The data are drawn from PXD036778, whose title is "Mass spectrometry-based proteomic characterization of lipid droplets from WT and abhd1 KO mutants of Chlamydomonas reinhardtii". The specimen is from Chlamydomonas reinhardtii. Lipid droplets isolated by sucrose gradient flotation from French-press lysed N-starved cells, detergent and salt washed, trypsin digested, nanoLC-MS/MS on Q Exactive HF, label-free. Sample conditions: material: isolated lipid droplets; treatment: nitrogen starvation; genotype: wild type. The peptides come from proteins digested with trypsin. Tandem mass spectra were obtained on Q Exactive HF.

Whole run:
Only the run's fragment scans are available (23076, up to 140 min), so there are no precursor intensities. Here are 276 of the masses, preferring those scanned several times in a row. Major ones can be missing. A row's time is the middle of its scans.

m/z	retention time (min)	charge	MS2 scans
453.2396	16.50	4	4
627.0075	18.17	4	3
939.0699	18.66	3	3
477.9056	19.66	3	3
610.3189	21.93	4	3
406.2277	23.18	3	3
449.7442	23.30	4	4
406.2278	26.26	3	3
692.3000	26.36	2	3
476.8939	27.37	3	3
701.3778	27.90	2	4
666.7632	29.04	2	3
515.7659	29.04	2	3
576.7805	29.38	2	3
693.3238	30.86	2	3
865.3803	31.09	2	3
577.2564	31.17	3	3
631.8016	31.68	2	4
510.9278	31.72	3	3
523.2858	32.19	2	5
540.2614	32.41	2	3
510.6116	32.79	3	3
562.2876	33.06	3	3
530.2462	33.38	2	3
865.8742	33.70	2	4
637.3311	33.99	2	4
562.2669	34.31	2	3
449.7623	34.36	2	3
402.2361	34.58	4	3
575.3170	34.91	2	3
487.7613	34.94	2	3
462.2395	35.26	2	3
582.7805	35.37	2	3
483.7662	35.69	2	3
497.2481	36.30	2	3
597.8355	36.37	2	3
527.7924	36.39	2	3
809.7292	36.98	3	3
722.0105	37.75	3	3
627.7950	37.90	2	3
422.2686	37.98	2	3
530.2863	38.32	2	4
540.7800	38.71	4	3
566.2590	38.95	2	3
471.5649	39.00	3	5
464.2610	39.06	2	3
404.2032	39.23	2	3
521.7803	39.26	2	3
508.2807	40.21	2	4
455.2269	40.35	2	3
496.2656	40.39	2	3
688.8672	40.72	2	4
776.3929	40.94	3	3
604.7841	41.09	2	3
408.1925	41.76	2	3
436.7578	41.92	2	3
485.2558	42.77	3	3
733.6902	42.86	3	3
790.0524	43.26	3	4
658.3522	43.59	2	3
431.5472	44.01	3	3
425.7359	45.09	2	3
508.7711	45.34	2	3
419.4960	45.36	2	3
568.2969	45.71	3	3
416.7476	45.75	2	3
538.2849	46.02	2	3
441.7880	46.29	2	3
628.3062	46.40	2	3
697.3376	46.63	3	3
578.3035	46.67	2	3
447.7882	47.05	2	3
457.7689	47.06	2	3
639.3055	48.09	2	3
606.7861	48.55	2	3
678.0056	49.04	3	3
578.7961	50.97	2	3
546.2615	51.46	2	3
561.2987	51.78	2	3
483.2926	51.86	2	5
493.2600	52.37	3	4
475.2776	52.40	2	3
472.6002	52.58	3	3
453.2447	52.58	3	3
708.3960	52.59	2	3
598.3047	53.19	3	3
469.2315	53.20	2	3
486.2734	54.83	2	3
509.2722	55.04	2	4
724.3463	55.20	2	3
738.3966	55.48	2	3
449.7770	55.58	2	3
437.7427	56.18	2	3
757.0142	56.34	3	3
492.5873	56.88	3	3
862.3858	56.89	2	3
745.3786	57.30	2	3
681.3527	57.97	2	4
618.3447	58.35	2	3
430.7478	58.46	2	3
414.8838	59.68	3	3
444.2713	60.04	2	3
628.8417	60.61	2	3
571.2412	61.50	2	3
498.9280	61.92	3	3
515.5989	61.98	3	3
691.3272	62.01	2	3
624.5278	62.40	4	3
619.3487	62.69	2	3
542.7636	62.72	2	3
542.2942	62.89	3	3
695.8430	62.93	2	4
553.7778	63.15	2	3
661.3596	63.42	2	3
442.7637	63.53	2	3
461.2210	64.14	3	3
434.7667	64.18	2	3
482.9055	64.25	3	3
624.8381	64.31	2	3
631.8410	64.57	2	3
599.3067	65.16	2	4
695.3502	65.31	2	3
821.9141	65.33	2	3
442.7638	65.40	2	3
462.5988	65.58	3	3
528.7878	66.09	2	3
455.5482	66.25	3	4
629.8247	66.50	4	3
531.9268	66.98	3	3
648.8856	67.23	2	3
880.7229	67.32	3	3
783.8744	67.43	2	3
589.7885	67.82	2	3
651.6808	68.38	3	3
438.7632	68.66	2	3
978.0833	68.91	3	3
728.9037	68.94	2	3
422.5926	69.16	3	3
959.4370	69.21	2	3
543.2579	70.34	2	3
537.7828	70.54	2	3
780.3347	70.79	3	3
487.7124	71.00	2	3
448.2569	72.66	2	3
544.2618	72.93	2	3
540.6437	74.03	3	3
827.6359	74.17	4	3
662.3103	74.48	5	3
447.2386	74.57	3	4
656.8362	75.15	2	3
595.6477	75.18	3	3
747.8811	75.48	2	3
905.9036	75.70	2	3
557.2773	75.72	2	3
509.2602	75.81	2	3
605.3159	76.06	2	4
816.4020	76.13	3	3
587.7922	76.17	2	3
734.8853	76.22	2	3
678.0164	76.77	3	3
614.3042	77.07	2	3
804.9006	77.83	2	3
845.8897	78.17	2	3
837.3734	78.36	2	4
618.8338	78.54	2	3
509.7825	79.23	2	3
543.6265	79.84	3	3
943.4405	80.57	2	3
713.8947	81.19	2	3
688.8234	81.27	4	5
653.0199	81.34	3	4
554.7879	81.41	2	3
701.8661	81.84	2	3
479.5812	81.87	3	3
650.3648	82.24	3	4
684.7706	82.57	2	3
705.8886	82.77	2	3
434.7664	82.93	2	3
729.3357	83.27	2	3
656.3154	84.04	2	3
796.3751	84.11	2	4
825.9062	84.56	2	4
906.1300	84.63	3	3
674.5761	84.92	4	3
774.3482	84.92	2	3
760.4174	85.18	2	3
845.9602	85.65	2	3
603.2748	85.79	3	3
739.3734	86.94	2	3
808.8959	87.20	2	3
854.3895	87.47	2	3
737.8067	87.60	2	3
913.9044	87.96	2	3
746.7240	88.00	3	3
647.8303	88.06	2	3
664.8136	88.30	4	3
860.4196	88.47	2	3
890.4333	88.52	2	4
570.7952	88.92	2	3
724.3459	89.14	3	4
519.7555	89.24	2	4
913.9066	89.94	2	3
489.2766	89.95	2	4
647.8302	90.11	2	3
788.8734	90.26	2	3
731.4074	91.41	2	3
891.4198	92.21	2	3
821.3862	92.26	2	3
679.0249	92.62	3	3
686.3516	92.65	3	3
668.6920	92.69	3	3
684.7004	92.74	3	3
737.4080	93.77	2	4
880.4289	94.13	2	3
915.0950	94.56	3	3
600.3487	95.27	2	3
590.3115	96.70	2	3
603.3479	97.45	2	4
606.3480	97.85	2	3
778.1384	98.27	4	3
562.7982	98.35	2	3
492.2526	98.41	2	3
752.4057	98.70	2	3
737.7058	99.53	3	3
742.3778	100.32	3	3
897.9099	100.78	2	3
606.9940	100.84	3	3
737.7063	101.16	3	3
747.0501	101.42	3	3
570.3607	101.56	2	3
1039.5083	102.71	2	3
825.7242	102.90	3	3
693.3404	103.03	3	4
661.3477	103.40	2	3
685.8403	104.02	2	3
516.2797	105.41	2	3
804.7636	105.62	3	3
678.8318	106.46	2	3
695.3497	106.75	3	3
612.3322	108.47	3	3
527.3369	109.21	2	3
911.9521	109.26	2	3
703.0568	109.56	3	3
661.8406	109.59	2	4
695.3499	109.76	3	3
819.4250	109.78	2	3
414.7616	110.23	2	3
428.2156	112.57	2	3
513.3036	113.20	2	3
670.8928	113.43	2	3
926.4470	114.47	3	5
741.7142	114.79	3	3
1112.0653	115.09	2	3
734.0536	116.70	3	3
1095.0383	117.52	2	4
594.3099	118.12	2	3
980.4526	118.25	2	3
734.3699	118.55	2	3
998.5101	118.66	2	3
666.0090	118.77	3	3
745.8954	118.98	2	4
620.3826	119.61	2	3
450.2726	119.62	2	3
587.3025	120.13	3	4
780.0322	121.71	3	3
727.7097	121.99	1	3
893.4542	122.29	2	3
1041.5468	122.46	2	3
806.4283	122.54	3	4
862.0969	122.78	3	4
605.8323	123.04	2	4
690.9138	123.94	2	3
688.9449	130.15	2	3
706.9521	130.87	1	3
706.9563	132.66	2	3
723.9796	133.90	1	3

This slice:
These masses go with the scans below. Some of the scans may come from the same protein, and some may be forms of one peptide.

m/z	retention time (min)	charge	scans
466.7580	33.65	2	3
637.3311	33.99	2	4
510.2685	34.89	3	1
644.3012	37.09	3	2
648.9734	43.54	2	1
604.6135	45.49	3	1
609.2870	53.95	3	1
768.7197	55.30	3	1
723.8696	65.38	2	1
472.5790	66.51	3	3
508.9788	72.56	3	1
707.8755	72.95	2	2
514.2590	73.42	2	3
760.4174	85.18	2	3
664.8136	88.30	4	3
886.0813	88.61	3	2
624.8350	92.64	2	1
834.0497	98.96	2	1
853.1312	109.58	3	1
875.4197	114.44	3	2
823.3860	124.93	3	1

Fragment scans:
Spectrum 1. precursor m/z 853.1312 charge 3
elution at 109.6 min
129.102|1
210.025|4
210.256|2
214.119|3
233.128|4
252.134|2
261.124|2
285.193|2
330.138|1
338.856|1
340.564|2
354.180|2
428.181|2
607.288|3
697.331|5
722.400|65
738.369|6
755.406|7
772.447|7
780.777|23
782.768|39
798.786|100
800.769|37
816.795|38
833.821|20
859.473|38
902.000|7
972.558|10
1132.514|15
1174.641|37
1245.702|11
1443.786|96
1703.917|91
Rank 1: VGGVGGTNLVPYPTATTISPRPFGAK
Est. probability: 90%
Runners-up: none in contention
Protein: Uncharacterized protein (CHLRE_09g392867v5, A0A2K3DCH9)
Peak identities: a2 129.102, b3 214.119, internal-PY-CO 233.128, internal-PY 261.124, internal-GGTN 330.138, y14^2 722.400, b9-NH3 738.369, b9 755.406, y7 772.447, y8 859.473, y17^2 902.000, y9 972.558, y11 1174.641, y12 1245.702, y14 1443.786, y16 1703.917

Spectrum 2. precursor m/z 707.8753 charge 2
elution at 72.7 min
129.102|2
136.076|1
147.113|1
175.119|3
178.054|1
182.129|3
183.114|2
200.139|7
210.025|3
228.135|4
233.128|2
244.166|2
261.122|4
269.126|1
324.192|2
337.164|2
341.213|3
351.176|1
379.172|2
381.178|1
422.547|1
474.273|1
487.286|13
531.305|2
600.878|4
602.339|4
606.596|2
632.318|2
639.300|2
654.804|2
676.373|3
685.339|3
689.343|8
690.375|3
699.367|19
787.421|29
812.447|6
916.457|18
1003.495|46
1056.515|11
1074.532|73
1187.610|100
Rank 1: QVIASEGQAGLWR
Est. probability: 99%
Runners-up: none in contention
Protein: a variant or close relative of Uncharacterized protein (CHLRE_04g223300v5, A8IT08)
Peak identities: y1 175.119, a2 200.139, b2 228.135, b3-NH3 324.192, b3 341.213, y3 474.273, y4 531.305, y5 602.339, b7 685.339, prec-NH3^2 699.367, y7 787.421, y8 916.457, y9 1003.495, y10-H2O 1056.515, y10 1074.532, y11 1187.610

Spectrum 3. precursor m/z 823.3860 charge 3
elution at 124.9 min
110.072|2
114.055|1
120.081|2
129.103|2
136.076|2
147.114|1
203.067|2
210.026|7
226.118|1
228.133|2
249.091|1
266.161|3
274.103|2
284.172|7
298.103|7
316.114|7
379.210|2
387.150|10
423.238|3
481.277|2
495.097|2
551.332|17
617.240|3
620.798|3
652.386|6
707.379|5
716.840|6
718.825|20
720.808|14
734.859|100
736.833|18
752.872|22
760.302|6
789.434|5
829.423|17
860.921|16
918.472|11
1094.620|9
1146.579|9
Rank 1: [+42.0106]-ASDAM[+15.9949]TINEALM[+15.9949]EVEHTPAVHK
Est. probability: 99%
Runners-up: none in contention
Protein: a variant or close relative of Uncharacterized protein (CHLRE_04g223300v5, A8IT08)
Peak identities: imm. H 110.072, b1 114.055, y1-H2O 129.103, y1 147.114, y2-H2O 266.161, internal-SDA 274.103, y2 284.172, b3-H2O 298.103, b3 316.114, b4 387.150, y5 551.332, y6 652.386, y7 789.434, y15^2 860.921, y8 918.472, y10 1146.579

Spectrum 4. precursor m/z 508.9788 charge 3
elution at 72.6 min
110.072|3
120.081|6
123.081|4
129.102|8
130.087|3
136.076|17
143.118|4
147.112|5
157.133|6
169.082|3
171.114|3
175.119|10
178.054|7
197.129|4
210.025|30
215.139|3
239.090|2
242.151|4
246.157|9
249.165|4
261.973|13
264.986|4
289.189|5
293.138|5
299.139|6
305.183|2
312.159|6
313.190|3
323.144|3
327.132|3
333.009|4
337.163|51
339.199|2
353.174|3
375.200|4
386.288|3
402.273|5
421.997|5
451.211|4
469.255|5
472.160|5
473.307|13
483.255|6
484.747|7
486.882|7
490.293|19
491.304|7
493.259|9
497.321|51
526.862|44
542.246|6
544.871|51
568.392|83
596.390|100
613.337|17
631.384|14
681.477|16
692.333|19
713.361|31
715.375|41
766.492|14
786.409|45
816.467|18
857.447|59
Rank 1: VRLQVLGQGTALAAK
Est. probability: 99%
Runners-up: none in contention
Protein: Uncharacterized protein (CHLRE_04g223300v5, A8IT08)
Peak identities: b2-NH3^2 120.081, y1-H2O 129.102, y1-NH3 130.087, y1 147.112, b4^2 249.165, y3 289.189, y4 402.273, y5 473.307, b4 497.321, a5 568.392, b5 596.390, y7 631.384, b7 766.492, y9 816.467

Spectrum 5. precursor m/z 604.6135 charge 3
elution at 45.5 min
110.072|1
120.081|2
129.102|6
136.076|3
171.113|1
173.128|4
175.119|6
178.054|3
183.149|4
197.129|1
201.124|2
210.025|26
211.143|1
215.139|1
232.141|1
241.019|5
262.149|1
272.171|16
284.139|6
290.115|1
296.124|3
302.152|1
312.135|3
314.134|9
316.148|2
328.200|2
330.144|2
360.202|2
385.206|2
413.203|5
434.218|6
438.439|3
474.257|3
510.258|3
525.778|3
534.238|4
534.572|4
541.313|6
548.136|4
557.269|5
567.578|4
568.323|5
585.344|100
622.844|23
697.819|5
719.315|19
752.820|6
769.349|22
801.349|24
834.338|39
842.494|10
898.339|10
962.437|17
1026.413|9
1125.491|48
Rank 1: LPPSEVYKDSM[+15.9949]DC[+57.0215]VR
Est. probability: 60%
Runners-up: other (40%)
Protein: a variant or close relative of Uncharacterized protein (CHLRE_04g223300v5, A8IT08), if the peptide is right
Peak identities: imm. Y 136.076, y1 175.119, a2 183.149, b2 211.143, y3 434.218, y13^3 534.572, y6-CH4SO 719.315, y12^2 752.820, y13-CH4SO^2 769.349, y13^2 801.349, y7-CH4SO 834.338, y7 898.339, y8-CH4SO 962.437, y9-CH4SO 1125.491

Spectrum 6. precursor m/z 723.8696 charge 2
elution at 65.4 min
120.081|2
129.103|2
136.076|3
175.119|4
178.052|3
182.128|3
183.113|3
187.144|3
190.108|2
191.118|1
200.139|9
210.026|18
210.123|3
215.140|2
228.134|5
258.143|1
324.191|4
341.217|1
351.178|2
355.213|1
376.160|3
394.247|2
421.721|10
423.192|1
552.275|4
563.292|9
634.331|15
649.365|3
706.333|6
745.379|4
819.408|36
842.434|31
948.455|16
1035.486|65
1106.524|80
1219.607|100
Relative to scan 2, this peptide measures about 31.99 Da heavier. Recurring here: scan 2's b2, b3 and y1. Moved by the same mass: that scan's y4 to 563.292, y5 to 634.331, y7 to 819.408, y8 to 948.455, y9 to 1035.486.
Rank 1: QVIASEGQAGLW[+31.9898]R
Est. probability: 90%
Runners-up: none in contention
Protein: a variant or close relative of Uncharacterized protein (CHLRE_04g223300v5, A8IT08)
Peak identities: y1 175.119, a2 200.139, b2-H2O 210.123, b2 228.134, b3-NH3 324.191, b3 341.217, y2-NH3 376.160, b4-H2O 394.247, y4 563.292, y5 634.331, y7 819.408, y8 948.455, y9 1035.486, y10 1106.524, y11 1219.607

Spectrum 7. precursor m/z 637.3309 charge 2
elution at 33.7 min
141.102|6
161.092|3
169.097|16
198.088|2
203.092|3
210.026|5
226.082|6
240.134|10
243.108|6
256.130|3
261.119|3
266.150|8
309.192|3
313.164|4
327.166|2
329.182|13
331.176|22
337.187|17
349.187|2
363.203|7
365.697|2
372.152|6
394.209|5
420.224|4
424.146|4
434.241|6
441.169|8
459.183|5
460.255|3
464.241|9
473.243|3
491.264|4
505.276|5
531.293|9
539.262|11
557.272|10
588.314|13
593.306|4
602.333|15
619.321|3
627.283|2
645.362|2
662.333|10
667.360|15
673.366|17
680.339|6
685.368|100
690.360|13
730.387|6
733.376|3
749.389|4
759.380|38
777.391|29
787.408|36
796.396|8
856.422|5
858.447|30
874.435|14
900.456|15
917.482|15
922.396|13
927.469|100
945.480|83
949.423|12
Rank 1: APPPPAAAGGASPAAA
Est. probability: 98%
Runners-up: none in contention
Protein: Sugar phosphate transporter domain-containing protein (CHLRE_01g045550v5, A8HN02)
Peak identities: a2 141.102, y2 161.092, b2 169.097, internal-PAA 240.134, internal-ASP 256.130, b3 266.150, internal-ASPA 327.166, y4 329.182, internal-PPAA 337.187, b4 363.203, internal-PPPAA 434.241, b5 460.255, internal-PPPAAA 505.276, b6 531.293, b7 602.333, b8 673.366, b9 730.387, b10 787.408, y11-H2O 796.396, b11 858.447, a12 917.482, b12-H2O 927.469, b12 945.480

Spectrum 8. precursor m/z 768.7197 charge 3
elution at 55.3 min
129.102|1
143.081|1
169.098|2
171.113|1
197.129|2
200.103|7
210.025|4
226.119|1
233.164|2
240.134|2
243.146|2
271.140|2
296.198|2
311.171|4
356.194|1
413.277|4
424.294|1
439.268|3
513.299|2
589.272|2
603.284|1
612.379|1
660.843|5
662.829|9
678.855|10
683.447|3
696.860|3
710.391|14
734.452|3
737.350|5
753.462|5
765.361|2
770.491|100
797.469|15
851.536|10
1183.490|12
Rank 1: AAGAPLESHSNSDSEPAAAKPVVV
Est. probability: 90%
Runners-up: none in contention
Protein: Nitrate/nitrite transporter (CHLRE_09g410850v5, A0A2K3DFM1)
Peak identities: b2 143.081, b3 200.103, a4 243.146, b4 271.140, y4 413.277, y7 683.447, y9 851.536

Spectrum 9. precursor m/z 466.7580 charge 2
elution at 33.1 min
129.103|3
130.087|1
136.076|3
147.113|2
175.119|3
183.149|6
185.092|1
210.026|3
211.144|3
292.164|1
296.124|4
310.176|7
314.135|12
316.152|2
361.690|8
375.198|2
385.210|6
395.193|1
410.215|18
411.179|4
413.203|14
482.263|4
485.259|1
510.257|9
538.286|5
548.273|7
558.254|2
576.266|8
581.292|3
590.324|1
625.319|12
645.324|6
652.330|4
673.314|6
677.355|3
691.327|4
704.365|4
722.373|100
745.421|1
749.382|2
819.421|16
Rank 1: LPPSEVYK
Est. probability: 99%
Runners-up: none in contention
Protein: Uncharacterized protein (CHLRE_04g223300v5, A8IT08)
Peak identities: y1-H2O 129.103, y1-NH3 130.087, imm. Y 136.076, y1 147.113, a2 183.149, internal-PS 185.092, b2 211.144, y2-H2O 292.164, internal-PSE-H2O 296.124, y2 310.176, internal-PSE 314.135, internal-SEV 316.152, y6^2 361.690, y7^2 410.215, internal-PSEV 413.203, internal-PPSEV 510.257, y4 538.286, internal-PSEVY 576.266, y5 625.319, y6-H2O 704.365, y6 722.373, y7 819.421

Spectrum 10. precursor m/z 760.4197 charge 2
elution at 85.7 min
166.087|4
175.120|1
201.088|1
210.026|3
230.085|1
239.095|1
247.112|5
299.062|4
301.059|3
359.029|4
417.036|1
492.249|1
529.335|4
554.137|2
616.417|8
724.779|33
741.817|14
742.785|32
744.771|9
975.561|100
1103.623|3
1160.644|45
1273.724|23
Rank 1: VM[+15.9949]IGQPFDTIKVR
Est. probability: 99%
Runners-up: none in contention
Protein: Uncharacterized protein (CHLRE_04g223300v5, A8IT08)
Peak identities: y1 175.120, b2 247.112, y5 616.417, y8 975.561, y9 1103.623, y10 1160.644, y11 1273.724

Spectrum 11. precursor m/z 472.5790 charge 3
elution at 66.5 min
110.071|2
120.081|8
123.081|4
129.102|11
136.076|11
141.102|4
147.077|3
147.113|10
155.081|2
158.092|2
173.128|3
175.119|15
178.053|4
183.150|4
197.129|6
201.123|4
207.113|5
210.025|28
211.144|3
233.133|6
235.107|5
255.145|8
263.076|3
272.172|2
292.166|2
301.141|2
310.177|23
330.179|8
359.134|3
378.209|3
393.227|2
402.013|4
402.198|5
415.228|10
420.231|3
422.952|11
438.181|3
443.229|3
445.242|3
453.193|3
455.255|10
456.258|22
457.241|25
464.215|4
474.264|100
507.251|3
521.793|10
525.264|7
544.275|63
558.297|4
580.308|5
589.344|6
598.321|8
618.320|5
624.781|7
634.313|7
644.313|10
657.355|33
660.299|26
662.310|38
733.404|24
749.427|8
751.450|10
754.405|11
Rank 1: M[+15.9949]IKSEGPLSFYK
Est. probability: 99%
Runners-up: none in contention
Protein: Uncharacterized protein (CHLRE_04g223300v5, A8IT08)
Peak identities: imm. F 120.081, y1-H2O 129.102, imm. Y 136.076, y2-NH3^2 147.077, y1 147.113, a2 233.133, y2-H2O 292.166, y2 310.177, internal-KSEG 402.198, internal-PLSF 445.242, y3 457.241, y4 544.275, b6-H2O 644.313, y5 657.355, b6 662.310, y6 754.405

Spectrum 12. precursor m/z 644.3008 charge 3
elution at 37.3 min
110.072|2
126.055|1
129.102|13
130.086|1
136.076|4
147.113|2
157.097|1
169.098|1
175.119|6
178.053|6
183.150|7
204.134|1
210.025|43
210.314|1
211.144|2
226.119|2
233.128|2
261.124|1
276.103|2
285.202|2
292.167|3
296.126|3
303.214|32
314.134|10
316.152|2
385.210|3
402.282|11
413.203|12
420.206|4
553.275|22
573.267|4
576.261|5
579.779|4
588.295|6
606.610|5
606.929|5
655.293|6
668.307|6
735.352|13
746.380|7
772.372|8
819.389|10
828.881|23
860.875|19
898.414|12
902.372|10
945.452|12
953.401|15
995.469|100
Rank 1: LPPSEVYKDSM[+15.9949]DC[+47.9847]VRK
Est. probability: 40%
Runners-up: other (60%)
Protein: a variant or close relative of Uncharacterized protein (CHLRE_04g223300v5, A8IT08), if the peptide is right
Peak identities: y1-H2O 129.102, y1-NH3 130.086, imm. Y 136.076, y1 147.113, a2 183.150, b2 211.144, y2-H2O 285.202, internal-PSE-H2O 296.126, y2 303.214, internal-PSE 314.134, internal-SEV 316.152, y3 402.282, internal-PSEV 413.203, y4 553.275, y15^3 606.610, y5 668.307, y14-CH4SO^2 828.881, y14^2 860.875, y7 902.372, y8-CH4SO 953.401

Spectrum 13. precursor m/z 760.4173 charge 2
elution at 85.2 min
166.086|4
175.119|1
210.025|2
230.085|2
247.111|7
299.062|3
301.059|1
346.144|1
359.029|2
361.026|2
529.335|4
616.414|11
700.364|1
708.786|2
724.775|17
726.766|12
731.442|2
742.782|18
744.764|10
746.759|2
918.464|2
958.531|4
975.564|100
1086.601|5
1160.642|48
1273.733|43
The same precursor as scan 10. Shared peaks include scan 10's b2, y1, y5, y8, y10 and y11.
Rank 1: VM[+15.9949]IGQPFDTIKVR
Est. probability: 99%
Runners-up: none in contention
Protein: Uncharacterized protein (CHLRE_04g223300v5, A8IT08)
Peak identities: y1 175.119, b2 247.111, y5 616.414, y6 731.442, y8-NH3 958.531, y8 975.564, y9-NH3 1086.601, y10 1160.642, y11 1273.733

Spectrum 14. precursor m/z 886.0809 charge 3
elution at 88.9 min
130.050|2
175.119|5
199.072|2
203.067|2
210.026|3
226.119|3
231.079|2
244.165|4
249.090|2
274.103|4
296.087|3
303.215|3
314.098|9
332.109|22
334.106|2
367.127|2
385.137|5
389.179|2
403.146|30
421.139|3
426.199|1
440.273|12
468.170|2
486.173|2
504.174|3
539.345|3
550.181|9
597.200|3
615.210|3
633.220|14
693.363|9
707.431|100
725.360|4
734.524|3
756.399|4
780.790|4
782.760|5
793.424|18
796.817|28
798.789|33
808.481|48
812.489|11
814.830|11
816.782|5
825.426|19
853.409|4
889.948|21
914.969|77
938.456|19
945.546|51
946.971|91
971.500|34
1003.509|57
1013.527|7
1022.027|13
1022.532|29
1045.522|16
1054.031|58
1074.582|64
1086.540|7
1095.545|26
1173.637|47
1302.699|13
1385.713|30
Rank 1: [+42.0106]-SSDAM[+15.9949]TINESLM[+15.9949]EVEHTPAVHKR
Est. probability: 99%
Runners-up: none in contention
Protein: Uncharacterized protein (CHLRE_04g223300v5, A8IT08)
Peak identities: b1 130.050, y1 175.119, b2-H2O 199.072, internal-SD 203.067, internal-M[+15.9949]T-H2O 231.079, internal-M[+15.9949]T 249.090, internal-SDA 274.103, y2 303.215, b3-H2O 314.098, b3 332.109, internal-DAM[+15.9949] 334.106, b4-H2O 385.137, b4 403.146, internal-SDAM[+15.9949] 421.139, y3 440.273, y4 539.345, b5 550.181, b6-H2O 633.220, y6 707.431, y14-CH4SO^2 793.424, y7 808.481, y14^2 825.426, y15^2 889.948, y16-CH4SO^2 914.969, y16-NH3^2 938.456, y8 945.546, y16^2 946.971, y17^2 1003.509, y18-NH3^2 1045.522, y18^2 1054.031, y9 1074.582, y11 1302.699

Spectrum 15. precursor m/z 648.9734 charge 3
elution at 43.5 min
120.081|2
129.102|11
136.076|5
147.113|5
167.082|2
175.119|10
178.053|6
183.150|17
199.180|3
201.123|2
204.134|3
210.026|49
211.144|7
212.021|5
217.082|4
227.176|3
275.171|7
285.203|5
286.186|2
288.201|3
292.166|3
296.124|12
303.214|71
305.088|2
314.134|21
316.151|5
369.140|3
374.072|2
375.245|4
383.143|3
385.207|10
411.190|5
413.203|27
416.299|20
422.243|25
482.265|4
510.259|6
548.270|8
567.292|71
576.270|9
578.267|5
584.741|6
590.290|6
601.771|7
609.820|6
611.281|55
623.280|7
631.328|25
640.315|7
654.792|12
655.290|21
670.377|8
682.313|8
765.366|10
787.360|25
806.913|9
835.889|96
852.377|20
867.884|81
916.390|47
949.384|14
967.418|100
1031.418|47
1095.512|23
Compared with scan 9, this peptide measures about 1012.40 Da heavier. Recurring here: that scan's b2 and y1. Moved by the same mass, divided by the ion's charge: scan 9's y6^2 to 867.884 (y14^2 here).
Rank 1: LPPSEVYKDSM[+15.9949]DC[+47.9847]IRK
Est. probability: 90%
Runners-up: none in contention
Protein: Uncharacterized protein (CHLRE_04g223300v5, A8IT08)
Peak identities: y1-H2O 129.102, imm. Y 136.076, y1 147.113, a2 183.150, b2 211.144, y2-H2O 285.203, y2-NH3 286.186, internal-PSE-H2O 296.124, y2 303.214, internal-PSE 314.134, internal-SEV 316.151, internal-PPSE 411.190, internal-PSEV 413.203, y3 416.299, internal-PPSEV 510.259, y4 567.292, internal-PSEVY 576.270, y15^3 611.281, y5 682.313, y14-CH4SO^2 835.889, y14^2 867.884, y7 916.390, y8-CH4SO 967.418, y8 1031.418, y9-CH4SO 1095.512

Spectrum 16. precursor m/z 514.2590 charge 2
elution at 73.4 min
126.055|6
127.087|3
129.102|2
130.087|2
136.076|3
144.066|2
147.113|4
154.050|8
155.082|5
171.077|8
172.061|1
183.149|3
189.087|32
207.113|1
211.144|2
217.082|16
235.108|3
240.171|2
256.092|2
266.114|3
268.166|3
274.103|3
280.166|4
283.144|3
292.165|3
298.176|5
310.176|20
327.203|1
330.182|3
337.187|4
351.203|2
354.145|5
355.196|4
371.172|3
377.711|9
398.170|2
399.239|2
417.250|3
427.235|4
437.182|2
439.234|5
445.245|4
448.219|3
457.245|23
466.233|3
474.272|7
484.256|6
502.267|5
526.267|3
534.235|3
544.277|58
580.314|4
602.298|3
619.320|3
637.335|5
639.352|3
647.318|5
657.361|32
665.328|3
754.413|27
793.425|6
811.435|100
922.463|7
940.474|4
Compared with scan 11, the neutral mass is about 388.21 Da lighter. Shared peaks include that scan's y1, y2, y3, y4, y5 and y6. Shifted by that mass: that scan's b6 to 274.103 (b3 here).
Rank 1: SEGPLSFYK
Est. probability: 99%
Runners-up: none in contention
Protein: Uncharacterized protein (CHLRE_04g223300v5, A8IT08)
Peak identities: internal-GP-CO 127.087, y1-H2O 129.102, y1-NH3 130.087, imm. Y 136.076, y1 147.113, internal-GP 155.082, internal-PL-CO 183.149, a2 189.087, internal-SF-CO 207.113, internal-PL 211.144, b2 217.082, internal-SF 235.108, b3-H2O 256.092, internal-GPL 268.166, b3 274.103, internal-PLS-H2O 280.166, y2-H2O 292.165, internal-PLS 298.176, y2 310.176, internal-GPLS 355.196, y6^2 377.711, internal-SFY 398.170, y3-H2O 439.234, internal-PLSF 445.245, y3 457.245, b5-H2O 466.233, y4-H2O 526.267, y4 544.277, y5-H2O 639.352, y5 657.361, y6 754.413, y7-H2O 793.425, y7 811.435, y8-H2O 922.463, y8 940.474

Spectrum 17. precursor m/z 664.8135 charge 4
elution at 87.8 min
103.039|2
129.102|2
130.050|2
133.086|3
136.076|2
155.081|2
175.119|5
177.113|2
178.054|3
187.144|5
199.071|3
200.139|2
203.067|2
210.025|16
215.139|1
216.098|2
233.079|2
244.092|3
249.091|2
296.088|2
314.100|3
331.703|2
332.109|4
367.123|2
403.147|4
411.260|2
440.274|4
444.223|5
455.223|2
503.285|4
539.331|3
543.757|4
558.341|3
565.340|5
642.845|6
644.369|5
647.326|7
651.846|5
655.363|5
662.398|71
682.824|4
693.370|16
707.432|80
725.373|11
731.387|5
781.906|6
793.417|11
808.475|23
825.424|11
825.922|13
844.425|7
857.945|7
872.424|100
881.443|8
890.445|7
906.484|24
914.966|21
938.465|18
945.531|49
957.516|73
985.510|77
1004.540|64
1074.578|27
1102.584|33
The same neutral mass as scan 14, at another charge. The peaks in common include that scan's b4, y1, y3, y6, y7, y8, y9 and y14^2.
Rank 1: [+42.0106]-SSDAM[+15.9949]TINESLM[+15.9949]EVEHTPAVHKR
Est. probability: 99%
Runners-up: none in contention
Protein: Uncharacterized protein (CHLRE_04g223300v5, A8IT08)
Peak identities: b1 130.050, y1 175.119, b2-H2O 199.071, b3-H2O 314.100, b3 332.109, b4 403.147, y3 440.274, y4 539.331, y11-H2O^2 642.845, y11^2 651.846, y12-CH4SO^2 693.370, y6 707.432, y12^2 725.373, y13^2 781.906, y7 808.475, y14^2 825.424, y14^2 13C 825.922, y15-NH3^2 881.443, y16-NH3^2 938.465, y8 945.531, y9 1074.578

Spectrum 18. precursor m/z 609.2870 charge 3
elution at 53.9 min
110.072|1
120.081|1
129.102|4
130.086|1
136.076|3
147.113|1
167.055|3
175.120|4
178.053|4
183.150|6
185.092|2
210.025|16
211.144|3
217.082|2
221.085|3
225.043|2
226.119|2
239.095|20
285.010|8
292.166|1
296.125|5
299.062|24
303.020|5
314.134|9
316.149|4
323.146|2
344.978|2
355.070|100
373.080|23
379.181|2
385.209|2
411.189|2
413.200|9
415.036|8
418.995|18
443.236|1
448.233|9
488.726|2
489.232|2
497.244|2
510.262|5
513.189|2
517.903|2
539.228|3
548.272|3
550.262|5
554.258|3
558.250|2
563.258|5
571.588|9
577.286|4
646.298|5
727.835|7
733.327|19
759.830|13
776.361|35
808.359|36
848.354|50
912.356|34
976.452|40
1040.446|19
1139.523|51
Compared with scan 15, this peptide measures about 119.06 Da lighter. The peaks in common include that scan's b2. Moved by the same mass, divided by the ion's charge: scan 15's y4 to 448.233 (y3 here), y5 to 563.258 (y4 here), y8 to 912.356 (y7 here), y14^2 to 808.359 (y13^2 here), y15^3 to 571.588 (y14^3 here).
Rank 1: LPPSEVYKDSM[+15.9949]DC[+57.0215]IR
Est. probability: 99%
Runners-up: none in contention
Protein: Uncharacterized protein (CHLRE_04g223300v5, A8IT08)
Peak identities: imm. Y 136.076, y1 175.120, a2 183.150, b2 211.144, internal-PSE-H2O 296.125, internal-PSE 314.134, internal-SEV 316.149, internal-PPSE 411.189, internal-PSEV 413.200, y3 448.233, b10-NH3^2 550.262, y4 563.258, y14^3 571.588, y5-CH4SO 646.298, y12-CH4SO^2 727.835, y6-CH4SO 733.327, y12^2 759.830, y13-CH4SO^2 776.361, y13^2 808.359, y7-CH4SO 848.354, y7 912.356, y8-CH4SO 976.452, y8 1040.446

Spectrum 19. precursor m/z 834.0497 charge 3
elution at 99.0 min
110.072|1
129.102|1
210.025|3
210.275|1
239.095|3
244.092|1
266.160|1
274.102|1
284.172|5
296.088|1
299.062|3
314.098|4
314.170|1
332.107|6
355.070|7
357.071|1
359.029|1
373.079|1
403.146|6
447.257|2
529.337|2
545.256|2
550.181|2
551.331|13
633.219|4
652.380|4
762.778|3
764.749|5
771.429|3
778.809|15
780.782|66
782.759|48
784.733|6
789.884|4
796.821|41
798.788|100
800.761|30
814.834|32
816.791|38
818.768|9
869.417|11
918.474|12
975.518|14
Relative to scan 14, the neutral mass is about 156.09 Da lighter. Recurring here: that scan's b3, b4 and b5. Shifted by that mass: that scan's y3 to 284.172 (y2 here), y6 to 551.331 (y5 here), y7 to 652.380 (y6 here), y9 to 918.474 (y8 here).
Rank 1: [+42.0106]-SSDAM[+15.9949]TINESLM[+15.9949]EVEHTPAVHK
Est. probability: 90%
Runners-up: none in contention
Protein: Uncharacterized protein (CHLRE_04g223300v5, A8IT08)
Peak identities: imm. H 110.072, y1-H2O 129.102, y2-H2O 266.160, y2 284.172, b3-H2O 314.098, b3 332.107, b4 403.146, b5 550.181, y5 551.331, b6-H2O 633.219, y6 652.380, y7-H2O 771.429, y8 918.474

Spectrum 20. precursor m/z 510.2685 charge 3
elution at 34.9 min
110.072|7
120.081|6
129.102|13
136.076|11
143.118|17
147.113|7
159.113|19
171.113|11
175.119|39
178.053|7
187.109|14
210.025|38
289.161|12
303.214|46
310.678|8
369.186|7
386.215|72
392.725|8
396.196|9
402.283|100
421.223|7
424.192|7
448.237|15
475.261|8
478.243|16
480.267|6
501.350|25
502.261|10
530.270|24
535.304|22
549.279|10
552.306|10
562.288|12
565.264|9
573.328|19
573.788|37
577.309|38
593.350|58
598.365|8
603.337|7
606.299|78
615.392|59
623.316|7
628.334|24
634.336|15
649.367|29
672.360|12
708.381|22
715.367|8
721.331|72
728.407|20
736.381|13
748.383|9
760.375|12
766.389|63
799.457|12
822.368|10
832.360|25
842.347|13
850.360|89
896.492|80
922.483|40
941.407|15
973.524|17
Rank 1: VSPVSHGVC[+47.9847]NVVKR
Est. probability: 90%
Runners-up: none in contention
Protein: Sugar phosphate transporter domain-containing protein (CHLRE_01g045550v5, A8HN02)
Peak identities: imm. H 110.072, a2 159.113, y1 175.119, b2 187.109, y2 303.214, y3 402.283, y12^3 448.237, internal-PVSHG 478.243, y4 501.350, y9^2 530.270, y10^2 573.788, internal-PVSHGV 577.309, y5-NH3 598.365, y5 615.392, y11^2 623.316, y13^2 715.367, y6 766.389, y8 922.483

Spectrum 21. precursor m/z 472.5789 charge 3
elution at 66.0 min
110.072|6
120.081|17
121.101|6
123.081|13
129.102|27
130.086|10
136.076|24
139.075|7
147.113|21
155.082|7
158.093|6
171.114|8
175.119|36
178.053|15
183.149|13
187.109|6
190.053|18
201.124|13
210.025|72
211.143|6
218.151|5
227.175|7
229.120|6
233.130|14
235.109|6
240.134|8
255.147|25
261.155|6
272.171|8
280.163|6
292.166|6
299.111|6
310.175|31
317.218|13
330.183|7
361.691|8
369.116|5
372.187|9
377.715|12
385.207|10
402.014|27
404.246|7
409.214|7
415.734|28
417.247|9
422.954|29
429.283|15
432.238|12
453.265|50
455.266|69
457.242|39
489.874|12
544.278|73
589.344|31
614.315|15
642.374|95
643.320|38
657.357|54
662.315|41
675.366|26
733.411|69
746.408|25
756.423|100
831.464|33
The same precursor as scan 11. Recurring here: that scan's b6, y1, y2, y3, y4 and y5.
Rank 1: M[+15.9949]IKSEGPLSFYK
Est. probability: 99%
Runners-up: none in contention
Protein: Uncharacterized protein (CHLRE_04g223300v5, A8IT08)
Peak identities: imm. F 120.081, y1-H2O 129.102, y1-NH3 130.086, imm. Y 136.076, y1 147.113, a2 233.130, y2-H2O 292.166, y2 310.175, y6^2 377.715, y3 457.242, y4 544.278, y5 657.357, b6 662.315

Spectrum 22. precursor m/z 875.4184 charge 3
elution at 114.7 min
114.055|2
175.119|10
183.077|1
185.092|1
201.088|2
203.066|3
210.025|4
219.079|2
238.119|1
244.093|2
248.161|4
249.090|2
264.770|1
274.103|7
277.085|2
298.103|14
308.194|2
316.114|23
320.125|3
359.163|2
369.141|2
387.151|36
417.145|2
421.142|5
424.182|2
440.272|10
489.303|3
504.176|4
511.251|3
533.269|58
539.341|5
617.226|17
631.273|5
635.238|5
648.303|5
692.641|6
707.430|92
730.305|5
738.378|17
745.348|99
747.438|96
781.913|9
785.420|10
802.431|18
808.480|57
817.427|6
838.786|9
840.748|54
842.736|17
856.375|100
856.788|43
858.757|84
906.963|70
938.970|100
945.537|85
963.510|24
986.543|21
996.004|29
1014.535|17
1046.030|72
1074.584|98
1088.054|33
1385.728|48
Relative to scan 3, the neutral mass is about 156.10 Da heavier. Recurring here: scan 3's b1, b3 and b4. Moved by the same mass: that scan's y2 to 440.272 (y3 here), y5 to 707.430 (y6 here), y6 to 808.480 (y7 here), y7 to 945.537 (y8 here), y8 to 1074.584 (y9 here).
Rank 1: [+42.0106]-ASDAM[+15.9949]TINEALM[+15.9949]EVEHTPAVHKR
Est. probability: 99%
Runners-up: none in contention
Protein: a variant or close relative of Uncharacterized protein (CHLRE_04g223300v5, A8IT08)
Peak identities: b1 114.055, y1 175.119, b2-H2O 183.077, b2 201.088, internal-SD 203.066, internal-AM[+15.9949] 219.079, internal-NE 244.093, internal-M[+15.9949]T 249.090, internal-SDA 274.103, internal-M[+15.9949]E 277.085, b3-H2O 298.103, b3 316.114, internal-AM[+15.9949]T 320.125, b4-H2O 369.141, b4 387.151, internal-SDAM[+15.9949] 421.142, y3 440.272, y4 539.341, b6-H2O 617.226, b6 635.238, y6 707.430, b7-H2O 730.305, y13^2 781.913, y7 808.480, y14^2 817.427, y16^2 938.970, y8 945.537, y18^2 1046.030, y9 1074.584, y12-CH4SO 1385.728

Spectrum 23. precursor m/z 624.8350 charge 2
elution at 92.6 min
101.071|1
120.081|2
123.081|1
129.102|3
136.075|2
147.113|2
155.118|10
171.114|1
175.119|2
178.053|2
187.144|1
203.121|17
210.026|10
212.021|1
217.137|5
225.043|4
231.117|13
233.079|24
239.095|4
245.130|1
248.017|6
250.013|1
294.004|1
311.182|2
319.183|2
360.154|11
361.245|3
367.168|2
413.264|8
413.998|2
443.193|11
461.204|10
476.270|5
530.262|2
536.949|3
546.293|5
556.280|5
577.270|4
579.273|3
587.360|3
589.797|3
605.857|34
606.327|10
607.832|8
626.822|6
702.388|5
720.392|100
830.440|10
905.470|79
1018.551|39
Rank 1: VMIGQPFDTIK
Est. probability: 99%
Runners-up: none in contention
Protein: Uncharacterized protein (CHLRE_04g223300v5, A8IT08)
Peak identities: imm. Q 101.071, imm. F 120.081, y1-H2O 129.102, y1 147.113, internal-IG 171.114, a2 203.121, internal-MI-CO 217.137, b2 231.117, internal-MI 245.130, internal-PFD 360.154, y3 361.245, internal-PFDT 461.204, y4 476.270, y6-H2O 702.388, y6 720.392, y7-H2O 830.440, y8 905.470, y9 1018.551

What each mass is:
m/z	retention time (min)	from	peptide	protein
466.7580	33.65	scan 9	LPPSEVYK	Uncharacterized protein (A8IT08)
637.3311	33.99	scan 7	APPPPAAAGGASPAAA	Sugar phosphate transporter domain-containing protein (A8HN02)
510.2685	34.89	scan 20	VSPVSHGVC[+47.9847]NVVKR	Sugar phosphate transporter domain-containing protein (A8HN02)
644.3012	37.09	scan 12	LPPSEVYKDSM[+15.9949]DC[+47.9847]VRK (only a guess)	a variant or close relative of Uncharacterized protein (A8IT08), if the peptide is right
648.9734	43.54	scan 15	LPPSEVYKDSM[+15.9949]DC[+47.9847]IRK	Uncharacterized protein (A8IT08)
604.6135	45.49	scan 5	LPPSEVYKDSM[+15.9949]DC[+57.0215]VR (uncertain)	a variant or close relative of Uncharacterized protein (A8IT08), if the peptide is right
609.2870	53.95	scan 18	LPPSEVYKDSM[+15.9949]DC[+57.0215]IR	Uncharacterized protein (A8IT08)
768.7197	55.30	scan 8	AAGAPLESHSNSDSEPAAAKPVVV	Nitrate/nitrite transporter (A0A2K3DFM1)
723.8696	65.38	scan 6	QVIASEGQAGLW[+31.9898]R	a variant or close relative of Uncharacterized protein (A8IT08)
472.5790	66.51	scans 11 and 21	M[+15.9949]IKSEGPLSFYK	Uncharacterized protein (A8IT08)
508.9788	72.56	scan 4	VRLQVLGQGTALAAK	Uncharacterized protein (A8IT08)
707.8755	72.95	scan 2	QVIASEGQAGLWR	a variant or close relative of Uncharacterized protein (A8IT08)
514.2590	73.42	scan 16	SEGPLSFYK	Uncharacterized protein (A8IT08)
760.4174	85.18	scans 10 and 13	VM[+15.9949]IGQPFDTIKVR	Uncharacterized protein (A8IT08)
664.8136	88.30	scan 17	[+42.0106]-SSDAM[+15.9949]TINESLM[+15.9949]EVEHTPAVHKR	Uncharacterized protein (A8IT08)
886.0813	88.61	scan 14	[+42.0106]-SSDAM[+15.9949]TINESLM[+15.9949]EVEHTPAVHKR	Uncharacterized protein (A8IT08)
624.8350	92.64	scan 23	VMIGQPFDTIK	Uncharacterized protein (A8IT08)
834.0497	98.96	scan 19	[+42.0106]-SSDAM[+15.9949]TINESLM[+15.9949]EVEHTPAVHK	Uncharacterized protein (A8IT08)
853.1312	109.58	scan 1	VGGVGGTNLVPYPTATTISPRPFGAK	Uncharacterized protein (A0A2K3DCH9)
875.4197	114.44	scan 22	[+42.0106]-ASDAM[+15.9949]TINEALM[+15.9949]EVEHTPAVHKR	a variant or close relative of Uncharacterized protein (A8IT08)
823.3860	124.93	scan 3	[+42.0106]-ASDAM[+15.9949]TINEALM[+15.9949]EVEHTPAVHK	a variant or close relative of Uncharacterized protein (A8IT08)

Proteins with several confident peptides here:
- Scans 2, 3, 4, 6, 9, 10, 11, 13, 14, 15, 16, 17, 18, 19, 21, 22 and 23: 13 peptides of Uncharacterized protein (CHLRE_04g223300v5, A8IT08) or of its close relatives. Scans 5 and 12 may belong here too.
- Scans 7 and 20: 2 peptides of Sugar phosphate transporter domain-containing protein (CHLRE_01g045550v5, A8HN02). These scans cover residues 333-346 and 391-406 of its 406 residues.